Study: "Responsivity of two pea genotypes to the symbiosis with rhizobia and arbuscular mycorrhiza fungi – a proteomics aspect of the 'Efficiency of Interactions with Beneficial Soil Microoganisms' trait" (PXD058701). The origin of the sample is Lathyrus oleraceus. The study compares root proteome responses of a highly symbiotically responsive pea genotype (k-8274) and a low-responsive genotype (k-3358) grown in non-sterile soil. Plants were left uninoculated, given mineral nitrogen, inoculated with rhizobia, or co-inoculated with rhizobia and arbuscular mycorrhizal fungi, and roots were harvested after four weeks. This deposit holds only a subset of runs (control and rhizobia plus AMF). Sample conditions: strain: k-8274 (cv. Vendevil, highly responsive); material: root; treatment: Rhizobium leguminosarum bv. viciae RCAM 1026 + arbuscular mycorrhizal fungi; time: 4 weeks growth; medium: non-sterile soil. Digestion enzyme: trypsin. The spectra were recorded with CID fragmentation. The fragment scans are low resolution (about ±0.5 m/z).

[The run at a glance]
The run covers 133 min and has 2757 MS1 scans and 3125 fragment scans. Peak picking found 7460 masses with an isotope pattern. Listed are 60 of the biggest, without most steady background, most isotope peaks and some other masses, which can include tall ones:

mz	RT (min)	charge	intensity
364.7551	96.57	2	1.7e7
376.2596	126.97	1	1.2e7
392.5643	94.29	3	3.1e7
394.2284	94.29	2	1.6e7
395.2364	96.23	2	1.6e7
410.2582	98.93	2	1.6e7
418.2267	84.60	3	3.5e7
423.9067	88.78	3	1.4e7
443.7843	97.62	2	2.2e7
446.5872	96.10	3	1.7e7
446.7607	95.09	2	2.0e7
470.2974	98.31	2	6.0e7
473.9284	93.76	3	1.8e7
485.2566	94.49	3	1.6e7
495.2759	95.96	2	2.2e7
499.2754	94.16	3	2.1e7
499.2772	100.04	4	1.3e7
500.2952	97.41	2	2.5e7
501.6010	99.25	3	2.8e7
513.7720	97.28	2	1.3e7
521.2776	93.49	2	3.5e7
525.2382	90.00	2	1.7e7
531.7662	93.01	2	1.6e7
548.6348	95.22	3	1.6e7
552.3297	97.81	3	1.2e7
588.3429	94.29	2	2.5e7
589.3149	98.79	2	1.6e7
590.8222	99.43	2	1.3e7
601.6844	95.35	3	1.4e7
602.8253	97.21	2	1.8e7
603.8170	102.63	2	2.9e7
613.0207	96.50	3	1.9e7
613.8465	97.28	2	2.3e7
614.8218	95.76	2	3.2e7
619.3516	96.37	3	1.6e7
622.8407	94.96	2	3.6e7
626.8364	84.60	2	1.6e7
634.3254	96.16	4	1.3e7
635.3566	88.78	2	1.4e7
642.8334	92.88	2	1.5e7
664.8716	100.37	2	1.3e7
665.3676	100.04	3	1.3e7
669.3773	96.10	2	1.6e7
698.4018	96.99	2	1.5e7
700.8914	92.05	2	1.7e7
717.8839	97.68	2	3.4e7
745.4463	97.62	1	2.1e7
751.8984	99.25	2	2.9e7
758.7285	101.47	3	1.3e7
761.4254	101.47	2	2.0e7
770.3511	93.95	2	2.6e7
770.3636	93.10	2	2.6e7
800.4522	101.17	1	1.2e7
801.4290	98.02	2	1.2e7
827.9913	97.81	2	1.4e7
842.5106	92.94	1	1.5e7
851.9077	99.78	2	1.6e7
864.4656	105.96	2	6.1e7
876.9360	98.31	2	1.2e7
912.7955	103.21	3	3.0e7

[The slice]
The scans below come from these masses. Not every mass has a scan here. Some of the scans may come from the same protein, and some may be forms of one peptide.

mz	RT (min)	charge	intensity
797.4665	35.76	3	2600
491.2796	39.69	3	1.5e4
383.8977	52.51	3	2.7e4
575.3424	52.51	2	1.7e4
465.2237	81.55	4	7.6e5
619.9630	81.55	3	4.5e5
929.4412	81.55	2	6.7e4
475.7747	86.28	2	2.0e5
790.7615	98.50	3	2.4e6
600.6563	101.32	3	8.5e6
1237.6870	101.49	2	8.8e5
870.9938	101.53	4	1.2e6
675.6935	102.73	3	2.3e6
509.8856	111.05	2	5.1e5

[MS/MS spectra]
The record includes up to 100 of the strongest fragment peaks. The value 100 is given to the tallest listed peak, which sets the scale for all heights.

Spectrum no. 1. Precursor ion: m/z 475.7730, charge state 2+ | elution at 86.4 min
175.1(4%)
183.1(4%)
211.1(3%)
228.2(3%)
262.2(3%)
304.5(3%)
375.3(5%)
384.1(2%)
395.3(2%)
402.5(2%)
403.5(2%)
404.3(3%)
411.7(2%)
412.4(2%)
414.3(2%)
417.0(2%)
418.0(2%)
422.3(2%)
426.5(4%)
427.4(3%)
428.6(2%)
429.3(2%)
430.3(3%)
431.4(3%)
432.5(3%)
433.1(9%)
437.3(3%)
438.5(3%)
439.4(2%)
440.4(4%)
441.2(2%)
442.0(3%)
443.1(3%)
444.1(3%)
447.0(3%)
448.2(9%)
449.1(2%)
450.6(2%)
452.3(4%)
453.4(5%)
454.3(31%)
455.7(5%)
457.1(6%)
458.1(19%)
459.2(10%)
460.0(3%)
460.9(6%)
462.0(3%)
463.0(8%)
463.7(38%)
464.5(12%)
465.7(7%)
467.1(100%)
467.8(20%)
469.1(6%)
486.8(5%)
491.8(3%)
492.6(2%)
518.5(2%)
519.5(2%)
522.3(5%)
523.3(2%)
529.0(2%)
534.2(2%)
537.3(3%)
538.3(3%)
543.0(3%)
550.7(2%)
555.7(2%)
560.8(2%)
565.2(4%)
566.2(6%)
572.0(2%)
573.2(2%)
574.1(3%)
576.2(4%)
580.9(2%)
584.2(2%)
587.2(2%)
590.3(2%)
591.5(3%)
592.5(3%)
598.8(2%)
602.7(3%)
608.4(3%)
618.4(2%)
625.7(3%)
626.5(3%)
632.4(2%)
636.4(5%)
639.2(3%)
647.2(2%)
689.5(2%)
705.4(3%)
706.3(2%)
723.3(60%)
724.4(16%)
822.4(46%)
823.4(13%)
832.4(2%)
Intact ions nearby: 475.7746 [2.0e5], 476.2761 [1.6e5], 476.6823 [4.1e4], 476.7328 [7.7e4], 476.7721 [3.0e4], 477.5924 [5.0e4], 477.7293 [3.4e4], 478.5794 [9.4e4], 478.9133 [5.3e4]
Interpretation: KVSNFLSR (confidence 0.95)
Source protein: UTP--glucose-1-phosphate uridylyltransferase (KIW84_021447, A0A9D4Y9Y0)
Interpreted peaks:
y1: 175.1
b2: 228.2
y2: 262.2
y3: 375.3
b4: 429.3
parent-H2O 2+: 467.1
y4: 522.3
y5: 636.4
b6: 689.5
y6-H2O: 705.4
y6: 723.3
y6 isotope: 724.4
y7: 822.4
y7 isotope: 823.4

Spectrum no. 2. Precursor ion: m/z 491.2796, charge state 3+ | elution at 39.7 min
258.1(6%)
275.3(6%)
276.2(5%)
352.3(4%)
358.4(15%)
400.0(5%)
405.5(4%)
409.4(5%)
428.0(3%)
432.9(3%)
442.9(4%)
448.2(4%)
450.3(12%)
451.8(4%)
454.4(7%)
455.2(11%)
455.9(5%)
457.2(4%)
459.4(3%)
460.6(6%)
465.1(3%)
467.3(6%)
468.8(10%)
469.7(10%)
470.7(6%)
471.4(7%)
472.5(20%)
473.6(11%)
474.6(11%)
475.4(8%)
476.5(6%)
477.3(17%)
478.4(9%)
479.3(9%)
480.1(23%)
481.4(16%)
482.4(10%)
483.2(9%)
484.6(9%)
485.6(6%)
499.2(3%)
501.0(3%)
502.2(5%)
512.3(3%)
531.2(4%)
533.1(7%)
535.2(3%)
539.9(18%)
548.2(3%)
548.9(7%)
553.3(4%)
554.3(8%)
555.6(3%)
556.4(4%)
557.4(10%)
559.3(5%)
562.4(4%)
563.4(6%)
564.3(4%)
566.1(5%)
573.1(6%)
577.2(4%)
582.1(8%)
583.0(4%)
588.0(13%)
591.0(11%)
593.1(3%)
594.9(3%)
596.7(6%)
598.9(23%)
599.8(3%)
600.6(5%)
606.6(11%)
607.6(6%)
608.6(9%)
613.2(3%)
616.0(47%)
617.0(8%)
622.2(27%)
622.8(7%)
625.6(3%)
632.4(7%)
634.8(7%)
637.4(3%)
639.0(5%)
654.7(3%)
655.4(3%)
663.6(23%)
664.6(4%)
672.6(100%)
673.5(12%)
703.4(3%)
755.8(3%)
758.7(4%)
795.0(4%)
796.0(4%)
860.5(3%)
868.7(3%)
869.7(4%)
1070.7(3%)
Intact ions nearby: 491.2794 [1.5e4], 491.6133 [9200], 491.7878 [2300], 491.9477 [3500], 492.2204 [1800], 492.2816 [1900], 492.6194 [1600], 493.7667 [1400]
Interpretation: none found

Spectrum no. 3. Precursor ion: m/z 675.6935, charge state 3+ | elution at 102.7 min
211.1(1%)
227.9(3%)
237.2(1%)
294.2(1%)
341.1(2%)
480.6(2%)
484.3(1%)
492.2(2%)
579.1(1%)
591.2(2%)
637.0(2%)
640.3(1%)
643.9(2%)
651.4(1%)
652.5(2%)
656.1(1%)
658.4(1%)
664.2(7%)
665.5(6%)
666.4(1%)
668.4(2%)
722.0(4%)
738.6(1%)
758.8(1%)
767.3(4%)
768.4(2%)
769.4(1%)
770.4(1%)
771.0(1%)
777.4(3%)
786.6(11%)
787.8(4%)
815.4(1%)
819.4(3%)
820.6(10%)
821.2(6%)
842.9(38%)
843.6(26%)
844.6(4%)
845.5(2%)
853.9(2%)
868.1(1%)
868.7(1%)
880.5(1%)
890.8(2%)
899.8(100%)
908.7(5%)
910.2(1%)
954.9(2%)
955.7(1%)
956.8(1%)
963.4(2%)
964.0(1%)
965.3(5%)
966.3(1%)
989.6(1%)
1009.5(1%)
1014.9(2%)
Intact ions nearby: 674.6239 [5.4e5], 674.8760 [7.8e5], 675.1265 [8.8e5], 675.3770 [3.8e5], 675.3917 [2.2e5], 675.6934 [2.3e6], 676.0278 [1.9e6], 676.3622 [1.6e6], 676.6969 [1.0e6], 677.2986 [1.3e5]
Interpretation: VQLLEIAQVADEHVGEFK (confidence 0.99)
Source protein: UTP--glucose-1-phosphate uridylyltransferase (KIW84_021447, A0A9D4Y9Y0)
Interpreted peaks:
b2: 227.9
b3: 341.1
y12 2+: 665.5
y13 2+: 722.0
b7: 767.3
b7 isotope: 768.4
y14-H2O 2+: 777.4
y14 2+: 786.6
y15 2+: 842.9
y16 2+: 899.8

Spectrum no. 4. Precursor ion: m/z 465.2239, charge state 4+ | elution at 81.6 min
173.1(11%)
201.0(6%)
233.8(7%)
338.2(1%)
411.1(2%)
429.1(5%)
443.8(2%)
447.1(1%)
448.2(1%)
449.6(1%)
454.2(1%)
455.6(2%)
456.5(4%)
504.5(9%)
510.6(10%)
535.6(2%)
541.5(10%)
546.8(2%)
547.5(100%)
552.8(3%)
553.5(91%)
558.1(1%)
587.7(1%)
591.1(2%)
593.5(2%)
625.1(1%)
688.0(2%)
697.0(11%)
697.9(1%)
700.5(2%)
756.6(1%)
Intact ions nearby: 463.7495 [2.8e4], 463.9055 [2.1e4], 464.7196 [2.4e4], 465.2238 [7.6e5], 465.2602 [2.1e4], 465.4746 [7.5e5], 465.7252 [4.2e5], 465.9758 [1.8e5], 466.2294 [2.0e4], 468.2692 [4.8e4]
Interpretation: SLEEDVAHHTTGDYRK (confidence 0.99)
Source protein: Annexin (KIW84_022274, A0A9D4YC37)
Interpreted peaks:
a2: 173.1
b2: 201.0
y3 2+: 233.8
y11 3+: 429.1
y13 3+: 510.6
y14-H2O 3+: 547.5
y14 3+: 553.5
y15 3+: 591.1
b13 2+: 697.0
y12 2+: 700.5

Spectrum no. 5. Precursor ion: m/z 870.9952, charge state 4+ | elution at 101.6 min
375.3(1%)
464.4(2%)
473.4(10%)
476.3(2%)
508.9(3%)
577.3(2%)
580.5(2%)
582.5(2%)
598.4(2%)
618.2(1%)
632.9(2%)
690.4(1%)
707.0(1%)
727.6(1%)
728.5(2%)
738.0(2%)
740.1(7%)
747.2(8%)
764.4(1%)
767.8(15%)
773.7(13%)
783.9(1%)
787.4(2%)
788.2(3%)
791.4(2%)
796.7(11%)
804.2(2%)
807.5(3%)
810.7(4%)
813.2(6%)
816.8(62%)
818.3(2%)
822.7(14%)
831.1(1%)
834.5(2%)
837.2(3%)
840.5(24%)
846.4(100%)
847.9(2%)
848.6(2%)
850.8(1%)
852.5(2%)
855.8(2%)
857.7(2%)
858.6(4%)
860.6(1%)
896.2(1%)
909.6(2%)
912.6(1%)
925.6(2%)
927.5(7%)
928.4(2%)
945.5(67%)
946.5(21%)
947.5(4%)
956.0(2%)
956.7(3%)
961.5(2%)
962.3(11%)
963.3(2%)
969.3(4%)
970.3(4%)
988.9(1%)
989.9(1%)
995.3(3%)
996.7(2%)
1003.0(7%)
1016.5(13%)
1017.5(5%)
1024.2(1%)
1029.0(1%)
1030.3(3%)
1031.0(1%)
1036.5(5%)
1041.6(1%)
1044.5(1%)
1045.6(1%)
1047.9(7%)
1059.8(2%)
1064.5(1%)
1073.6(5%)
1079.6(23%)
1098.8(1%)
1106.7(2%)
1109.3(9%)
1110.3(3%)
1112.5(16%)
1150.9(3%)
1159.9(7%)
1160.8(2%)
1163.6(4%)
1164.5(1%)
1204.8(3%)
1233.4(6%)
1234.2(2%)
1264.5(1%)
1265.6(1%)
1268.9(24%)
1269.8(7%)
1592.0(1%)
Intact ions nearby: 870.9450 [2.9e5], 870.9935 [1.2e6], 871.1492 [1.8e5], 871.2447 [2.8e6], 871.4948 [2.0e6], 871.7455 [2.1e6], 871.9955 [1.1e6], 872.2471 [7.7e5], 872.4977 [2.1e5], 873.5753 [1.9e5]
Interpretation: IGGIGTVPVGRVETGVVKPGMLVTFAPTGLTTEVK (confidence 0.99)
Source protein: Elongation factor 1-alpha (KIW84_012118, A0A9D5BGT4)
Interpreted peaks:
y9 2+: 473.4
y10 2+: 508.9
y5: 577.3
b7: 598.4
y7: 747.2
b24-H2O 3+ or b24-NH3 3+: 767.8
b24 3+: 773.7
b17 2+: 796.7
b25-H2O 3+ or b25-NH3 3+: 816.8
b25 3+: 822.7
b26-H2O 3+ or b26-NH3 3+: 840.5
b26 3+: 846.4
y8: 848.6
y9-H2O: 927.5
y9: 945.5
y9 isotope: 946.5
y28 3+: 962.3
b21 2+: 1003.0
y10: 1016.5
y10 isotope: 1017.5
b22 2+: 1059.8
b33 3+ or y32-H2O 3+: 1079.6
b23 2+: 1109.3
b34 3+: 1112.5
b24 2+: 1159.9
y11: 1163.6
y11 isotope: 1164.5
b25 2+: 1233.4
b26 2+: 1268.9

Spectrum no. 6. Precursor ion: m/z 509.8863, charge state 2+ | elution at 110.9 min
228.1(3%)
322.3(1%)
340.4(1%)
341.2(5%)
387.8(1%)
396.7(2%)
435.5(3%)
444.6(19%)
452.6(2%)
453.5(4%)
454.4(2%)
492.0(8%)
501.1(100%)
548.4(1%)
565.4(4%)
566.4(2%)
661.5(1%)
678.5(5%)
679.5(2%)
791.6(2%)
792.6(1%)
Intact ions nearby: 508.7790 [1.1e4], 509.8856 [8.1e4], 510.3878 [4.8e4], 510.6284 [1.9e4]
Interpretation: unidentified

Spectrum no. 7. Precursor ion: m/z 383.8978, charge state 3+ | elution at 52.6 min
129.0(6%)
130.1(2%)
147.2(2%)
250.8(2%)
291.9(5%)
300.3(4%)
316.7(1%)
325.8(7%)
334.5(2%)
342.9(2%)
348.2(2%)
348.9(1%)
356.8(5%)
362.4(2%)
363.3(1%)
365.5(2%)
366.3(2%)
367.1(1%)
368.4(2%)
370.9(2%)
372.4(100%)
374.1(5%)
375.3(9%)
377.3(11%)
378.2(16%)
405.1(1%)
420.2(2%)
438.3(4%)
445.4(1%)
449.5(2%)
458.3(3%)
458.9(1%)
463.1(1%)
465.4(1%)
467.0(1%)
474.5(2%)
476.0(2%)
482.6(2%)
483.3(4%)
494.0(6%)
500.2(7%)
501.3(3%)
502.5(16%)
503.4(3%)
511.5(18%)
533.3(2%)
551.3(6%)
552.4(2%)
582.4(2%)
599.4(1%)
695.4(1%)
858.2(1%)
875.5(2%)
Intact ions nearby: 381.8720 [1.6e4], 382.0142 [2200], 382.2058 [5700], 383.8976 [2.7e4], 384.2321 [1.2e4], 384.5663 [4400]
Interpretation: not identified

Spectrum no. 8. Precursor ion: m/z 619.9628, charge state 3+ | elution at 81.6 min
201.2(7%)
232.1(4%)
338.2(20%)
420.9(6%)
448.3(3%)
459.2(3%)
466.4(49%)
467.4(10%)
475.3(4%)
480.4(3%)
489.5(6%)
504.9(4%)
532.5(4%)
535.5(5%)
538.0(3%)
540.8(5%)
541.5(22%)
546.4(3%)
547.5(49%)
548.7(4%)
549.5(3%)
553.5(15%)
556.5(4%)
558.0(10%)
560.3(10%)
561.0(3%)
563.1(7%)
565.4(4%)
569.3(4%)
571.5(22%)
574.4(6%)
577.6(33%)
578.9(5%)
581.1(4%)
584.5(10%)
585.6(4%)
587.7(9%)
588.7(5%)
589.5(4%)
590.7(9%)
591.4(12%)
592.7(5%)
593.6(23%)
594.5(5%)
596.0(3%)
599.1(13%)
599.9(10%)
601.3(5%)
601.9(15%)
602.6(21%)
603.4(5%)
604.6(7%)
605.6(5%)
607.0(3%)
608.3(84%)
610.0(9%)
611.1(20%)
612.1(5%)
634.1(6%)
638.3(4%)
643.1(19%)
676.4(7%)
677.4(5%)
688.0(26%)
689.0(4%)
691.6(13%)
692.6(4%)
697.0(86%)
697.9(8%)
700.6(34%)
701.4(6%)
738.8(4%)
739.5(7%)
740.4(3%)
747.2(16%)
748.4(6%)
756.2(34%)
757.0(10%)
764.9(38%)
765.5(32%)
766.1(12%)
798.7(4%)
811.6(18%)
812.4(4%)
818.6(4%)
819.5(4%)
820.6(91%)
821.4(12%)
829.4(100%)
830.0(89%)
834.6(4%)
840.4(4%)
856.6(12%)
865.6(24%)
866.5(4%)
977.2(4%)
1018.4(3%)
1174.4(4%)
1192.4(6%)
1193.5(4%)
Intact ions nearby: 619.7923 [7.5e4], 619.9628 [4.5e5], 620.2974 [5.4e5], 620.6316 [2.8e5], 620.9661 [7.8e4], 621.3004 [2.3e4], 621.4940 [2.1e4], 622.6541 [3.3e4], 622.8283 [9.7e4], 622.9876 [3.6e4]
The same neutral mass as scan 4, in a different charge state and at about the same time. The peaks in common include that scan's b2, b13 2+, y12 2+ and y14 3+.
Interpretation: SLEEDVAHHTTGDYRK (confidence 0.99)
Source protein: Annexin (KIW84_022274, A0A9D4YC37)
Interpreted peaks:
b2: 201.2
y3-H2O: 448.3
b4: 459.2
y3: 466.4
y3 isotope: 467.4
y14 3+: 553.5
y9 2+: 558.0
b10 2+: 560.3
b15 3+: 571.5
b5: 574.4
y10 2+: 593.6
b11-H2O 2+: 601.9
b11 2+: 611.1
y5: 638.3
y11 2+: 643.1
b13-H2O 2+: 688.0
b13 2+: 697.0
y12 2+: 700.6
y6: 739.5
y6 isotope: 740.4
y13 2+: 764.9
y14 2+: 829.4
y7: 840.4
b15 2+: 856.6
b9: 1018.4

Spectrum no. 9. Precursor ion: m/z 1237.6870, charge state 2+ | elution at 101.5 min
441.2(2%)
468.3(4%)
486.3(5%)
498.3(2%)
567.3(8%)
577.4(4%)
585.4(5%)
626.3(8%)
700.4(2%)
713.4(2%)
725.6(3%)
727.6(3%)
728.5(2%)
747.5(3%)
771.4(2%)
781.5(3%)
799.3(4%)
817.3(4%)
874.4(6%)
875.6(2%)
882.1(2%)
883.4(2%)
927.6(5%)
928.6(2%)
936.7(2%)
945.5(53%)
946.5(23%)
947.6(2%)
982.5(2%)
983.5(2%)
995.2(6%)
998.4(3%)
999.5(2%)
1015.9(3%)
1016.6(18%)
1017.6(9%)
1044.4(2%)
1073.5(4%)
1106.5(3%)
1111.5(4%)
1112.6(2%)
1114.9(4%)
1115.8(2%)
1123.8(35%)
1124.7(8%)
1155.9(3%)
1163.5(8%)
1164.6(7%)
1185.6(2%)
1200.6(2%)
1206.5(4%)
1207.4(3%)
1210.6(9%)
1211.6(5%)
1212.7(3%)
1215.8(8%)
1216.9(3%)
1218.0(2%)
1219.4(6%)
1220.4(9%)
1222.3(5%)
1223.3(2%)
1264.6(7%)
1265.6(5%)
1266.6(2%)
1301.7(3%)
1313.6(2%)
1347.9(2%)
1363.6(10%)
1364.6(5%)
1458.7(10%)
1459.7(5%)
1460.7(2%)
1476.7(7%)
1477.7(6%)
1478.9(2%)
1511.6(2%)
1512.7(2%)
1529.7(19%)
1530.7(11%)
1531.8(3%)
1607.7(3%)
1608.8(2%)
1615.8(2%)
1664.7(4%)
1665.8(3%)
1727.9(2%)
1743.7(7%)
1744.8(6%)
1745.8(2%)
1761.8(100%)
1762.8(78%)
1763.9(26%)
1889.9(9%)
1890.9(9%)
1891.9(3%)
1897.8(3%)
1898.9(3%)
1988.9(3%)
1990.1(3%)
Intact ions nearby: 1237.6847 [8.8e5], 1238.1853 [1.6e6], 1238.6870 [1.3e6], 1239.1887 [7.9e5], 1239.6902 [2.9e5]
Relative to scan 5, this peptide measures about 1006.59 Da lighter. The peaks in common include that scan's y5, y9, y10 and y11.
Interpretation: VETGVVKPGMLVTFAPTGLTTEVK (confidence 0.99)
Source protein: Elongation factor 1-alpha (KIW84_012118, A0A9D5BGT4)
Interpreted peaks:
b5: 486.3
b6-H2O: 567.3
y5: 577.4
b6: 585.4
b7: 713.4
y9: 945.5
y9 isotope: 946.5
y10: 1016.6
y10 isotope: 1017.6
y20 2+: 1044.4
b11: 1111.5
b11 isotope: 1112.6
y22 2+: 1123.8
y11: 1163.5
y11 isotope: 1164.6
b12: 1210.6
b12 isotope: 1211.6
y12: 1264.6
y12 isotope: 1265.6
y13: 1363.6
y13 isotope: 1364.6
b14: 1458.7
y14: 1476.7
y14 isotope: 1477.7
b15-NH3: 1512.7
b15: 1529.7
b15 isotope: 1530.7
y15: 1607.7
y16: 1664.7
y16 isotope: 1665.8
b17: 1727.9
y17-H2O: 1743.7
y17: 1761.8
y17 isotope: 1762.8
y18: 1889.9
y18 isotope: 1890.9
b19: 1897.8
b19 isotope: 1898.9
y19: 1988.9
y19 isotope: 1990.1

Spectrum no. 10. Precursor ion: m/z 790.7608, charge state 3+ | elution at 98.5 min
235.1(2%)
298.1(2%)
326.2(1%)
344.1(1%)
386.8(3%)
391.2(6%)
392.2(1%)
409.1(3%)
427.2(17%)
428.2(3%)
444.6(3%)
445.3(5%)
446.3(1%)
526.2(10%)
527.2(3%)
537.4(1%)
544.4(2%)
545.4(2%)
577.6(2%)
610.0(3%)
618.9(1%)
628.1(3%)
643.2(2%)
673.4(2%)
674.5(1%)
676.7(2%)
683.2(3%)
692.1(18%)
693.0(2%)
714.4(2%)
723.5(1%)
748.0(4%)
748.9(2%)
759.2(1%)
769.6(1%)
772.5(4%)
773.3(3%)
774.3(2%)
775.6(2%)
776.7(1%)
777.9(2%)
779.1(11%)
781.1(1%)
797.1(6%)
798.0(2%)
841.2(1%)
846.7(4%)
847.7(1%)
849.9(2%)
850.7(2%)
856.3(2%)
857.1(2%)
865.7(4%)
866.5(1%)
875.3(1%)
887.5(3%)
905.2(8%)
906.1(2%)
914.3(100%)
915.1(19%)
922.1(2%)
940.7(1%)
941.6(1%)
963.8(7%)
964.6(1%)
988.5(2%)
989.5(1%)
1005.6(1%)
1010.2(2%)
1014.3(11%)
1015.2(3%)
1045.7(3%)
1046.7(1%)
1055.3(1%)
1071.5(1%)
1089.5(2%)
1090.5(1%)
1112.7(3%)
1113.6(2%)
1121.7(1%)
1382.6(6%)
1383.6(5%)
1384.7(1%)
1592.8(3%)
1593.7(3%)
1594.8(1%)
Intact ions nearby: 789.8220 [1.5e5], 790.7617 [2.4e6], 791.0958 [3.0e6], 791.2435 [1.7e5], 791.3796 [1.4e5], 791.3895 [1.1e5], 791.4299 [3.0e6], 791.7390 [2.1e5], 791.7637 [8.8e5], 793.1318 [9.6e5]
Interpretation: [Acetyl]-STLTVPHPLPPVSDDVEQLRK (confidence 0.99)
Source protein: Annexin (KIW84_022274, A0A9D4YC37)
Interpreted peaks:
y6 2+: 386.8
b4-H2O: 427.2
b4-H2O isotope: 428.2
b4: 445.3
b4 isotope: 446.3
b5-H2O or y4-H2O: 526.2
y12 2+: 692.1
y6: 772.5
y14 2+: 797.1
y15 2+: 865.7
y7: 887.5
y16 2+ or b17 2+: 914.3
y17 2+: 963.8
b9: 988.5
b9 isotope: 989.5
y18 2+: 1014.3
y12: 1382.6
y12 isotope: 1383.6
y14: 1592.8
y14 isotope: 1593.7

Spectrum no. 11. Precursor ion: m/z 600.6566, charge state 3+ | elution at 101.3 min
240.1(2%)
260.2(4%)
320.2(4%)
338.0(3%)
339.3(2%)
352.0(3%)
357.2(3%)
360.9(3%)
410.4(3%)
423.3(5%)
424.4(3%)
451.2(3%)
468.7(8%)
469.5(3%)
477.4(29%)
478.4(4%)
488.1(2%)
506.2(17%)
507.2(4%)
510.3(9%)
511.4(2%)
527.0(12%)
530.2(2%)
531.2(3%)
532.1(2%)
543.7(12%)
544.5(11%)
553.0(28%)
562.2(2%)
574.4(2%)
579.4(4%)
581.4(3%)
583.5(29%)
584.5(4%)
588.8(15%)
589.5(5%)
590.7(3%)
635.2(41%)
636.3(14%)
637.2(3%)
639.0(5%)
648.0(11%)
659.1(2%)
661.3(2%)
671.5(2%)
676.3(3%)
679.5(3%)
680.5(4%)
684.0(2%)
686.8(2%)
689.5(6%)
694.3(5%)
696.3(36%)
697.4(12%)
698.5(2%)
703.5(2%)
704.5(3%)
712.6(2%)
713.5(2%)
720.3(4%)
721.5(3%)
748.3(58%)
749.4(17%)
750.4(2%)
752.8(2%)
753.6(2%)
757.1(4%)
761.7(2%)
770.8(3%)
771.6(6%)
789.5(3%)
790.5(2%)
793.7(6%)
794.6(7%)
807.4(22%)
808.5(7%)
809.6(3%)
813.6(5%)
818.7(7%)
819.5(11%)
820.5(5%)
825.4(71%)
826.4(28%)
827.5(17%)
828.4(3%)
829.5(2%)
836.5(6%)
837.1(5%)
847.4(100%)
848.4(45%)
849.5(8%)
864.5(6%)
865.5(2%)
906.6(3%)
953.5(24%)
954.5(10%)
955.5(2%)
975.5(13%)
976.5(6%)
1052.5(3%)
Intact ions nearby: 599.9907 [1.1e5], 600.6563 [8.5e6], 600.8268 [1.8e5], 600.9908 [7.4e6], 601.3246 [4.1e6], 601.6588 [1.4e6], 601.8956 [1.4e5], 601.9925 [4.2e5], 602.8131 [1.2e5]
Interpretation: GRYEEIVKEVSSYLK (confidence 0.70) or ARYDEIVKEVSSYLK (confidence 0.30)
Source protein: Elongation factor 1-alpha (KIW84_012118, A0A9D5BGT4), if the peptide is right
Interpreted peaks, taking the likeliest candidate:
y2: 260.2
y3: 423.3
y8-NH3 2+ or y8-H2O 2+: 468.7
y8 2+: 477.4
b4: 506.2
b4 isotope: 507.2
y4: 510.3
y4 isotope: 511.4
y9 2+: 527.0
b9-H2O 2+: 543.7
b9 2+: 553.0
y10 2+: 583.5
b5: 635.2
b5 isotope: 636.3
y11 2+: 648.0
y6: 696.3
y6 isotope: 697.4
b6: 748.3
b6 isotope: 749.4
y7-H2O: 807.4
y7-H2O isotope: 808.5
y7: 825.4
y7 isotope: 826.4
b7: 847.4
b7 isotope: 848.4
y8: 953.5
y8 isotope: 954.5
b8: 975.5
b8 isotope: 976.5
y9: 1052.5

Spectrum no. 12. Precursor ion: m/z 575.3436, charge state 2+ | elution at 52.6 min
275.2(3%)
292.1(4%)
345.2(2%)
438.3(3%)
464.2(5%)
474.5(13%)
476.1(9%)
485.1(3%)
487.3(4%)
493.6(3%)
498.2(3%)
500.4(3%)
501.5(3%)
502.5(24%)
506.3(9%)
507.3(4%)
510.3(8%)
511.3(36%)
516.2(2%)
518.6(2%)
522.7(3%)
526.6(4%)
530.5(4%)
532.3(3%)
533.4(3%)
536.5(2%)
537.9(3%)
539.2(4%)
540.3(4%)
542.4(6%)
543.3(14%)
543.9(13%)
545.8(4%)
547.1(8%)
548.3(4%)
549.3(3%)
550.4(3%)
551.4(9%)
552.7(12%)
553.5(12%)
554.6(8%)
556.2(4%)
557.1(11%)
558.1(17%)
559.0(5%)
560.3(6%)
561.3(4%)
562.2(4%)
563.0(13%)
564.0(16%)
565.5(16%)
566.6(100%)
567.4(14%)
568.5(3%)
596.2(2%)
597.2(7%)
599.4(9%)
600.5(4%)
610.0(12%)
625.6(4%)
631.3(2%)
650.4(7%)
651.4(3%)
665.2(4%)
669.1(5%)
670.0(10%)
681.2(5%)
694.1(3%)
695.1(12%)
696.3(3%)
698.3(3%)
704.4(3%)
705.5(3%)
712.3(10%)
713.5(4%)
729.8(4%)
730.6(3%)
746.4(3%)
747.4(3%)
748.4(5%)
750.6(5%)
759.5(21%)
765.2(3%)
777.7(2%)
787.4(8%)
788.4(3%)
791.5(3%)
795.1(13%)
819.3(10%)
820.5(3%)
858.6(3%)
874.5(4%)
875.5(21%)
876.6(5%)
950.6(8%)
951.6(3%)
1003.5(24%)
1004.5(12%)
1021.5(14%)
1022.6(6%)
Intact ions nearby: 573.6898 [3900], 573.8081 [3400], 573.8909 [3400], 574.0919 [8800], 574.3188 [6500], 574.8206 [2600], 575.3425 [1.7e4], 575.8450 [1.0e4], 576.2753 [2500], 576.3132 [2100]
Interpretation: KAYHVLYKK (confidence 0.98)
Source protein: Annexin (KIW84_022274, A0A9D4YC37)
Interpreted peaks:
y2: 275.2
y3: 438.3
y8 2+: 511.3
y4: 551.4
parent-H2O 2+: 566.6
b5: 599.4
b5 isotope: 600.5
y5: 650.4
y5 isotope: 651.4
b6: 712.3
b6 isotope: 713.5
y6: 787.4
y6 isotope: 788.4
b7: 875.5
b7 isotope: 876.6
y7: 950.6
y7 isotope: 951.6
b8: 1003.5
b8 isotope: 1004.5
y8: 1021.5
y8 isotope: 1022.6

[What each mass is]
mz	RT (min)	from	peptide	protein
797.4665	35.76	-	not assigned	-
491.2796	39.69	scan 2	not assigned	-
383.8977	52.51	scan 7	not assigned	-
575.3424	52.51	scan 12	KAYHVLYKK	Annexin (A0A9D4YC37)
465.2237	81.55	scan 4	SLEEDVAHHTTGDYRK	Annexin (A0A9D4YC37)
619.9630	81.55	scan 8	SLEEDVAHHTTGDYRK	Annexin (A0A9D4YC37)
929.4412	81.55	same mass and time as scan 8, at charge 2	SLEEDVAHHTTGDYRK	Annexin (A0A9D4YC37)
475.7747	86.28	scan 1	KVSNFLSR	UTP--glucose-1-phosphate uridylyltransferase (A0A9D4Y9Y0)
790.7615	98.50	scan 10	[Acetyl]-STLTVPHPLPPVSDDVEQLRK	Annexin (A0A9D4YC37)
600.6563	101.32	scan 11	GRYEEIVKEVSSYLK (uncertain)	Elongation factor 1-alpha (A0A9D5BGT4), if the peptide is right
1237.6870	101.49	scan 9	VETGVVKPGMLVTFAPTGLTTEVK	Elongation factor 1-alpha (A0A9D5BGT4)
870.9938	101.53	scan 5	IGGIGTVPVGRVETGVVKPGMLVTFAPTGLTTEVK	Elongation factor 1-alpha (A0A9D5BGT4)
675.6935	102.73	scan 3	VQLLEIAQVADEHVGEFK	UTP--glucose-1-phosphate uridylyltransferase (A0A9D4Y9Y0)
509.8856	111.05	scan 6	not assigned	-

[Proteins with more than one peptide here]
- Scans 1 and 3: 2 peptides of UTP--glucose-1-phosphate uridylyltransferase (KIW84_021447, A0A9D4Y9Y0). These scans cover residues 269-286 and 404-411 of its 471 residues.
- Scans 4, 8, 10 and 12: 3 peptides of Annexin (KIW84_022274, A0A9D4YC37). These scans cover residues 2-22 and 123-147 of its 316 residues.
- Scans 5 and 9: 2 peptides of Elongation factor 1-alpha (KIW84_012118, A0A9D5BGT4). These scans cover residues 244-278 of its 447 residues. Scan 11 may belong here too.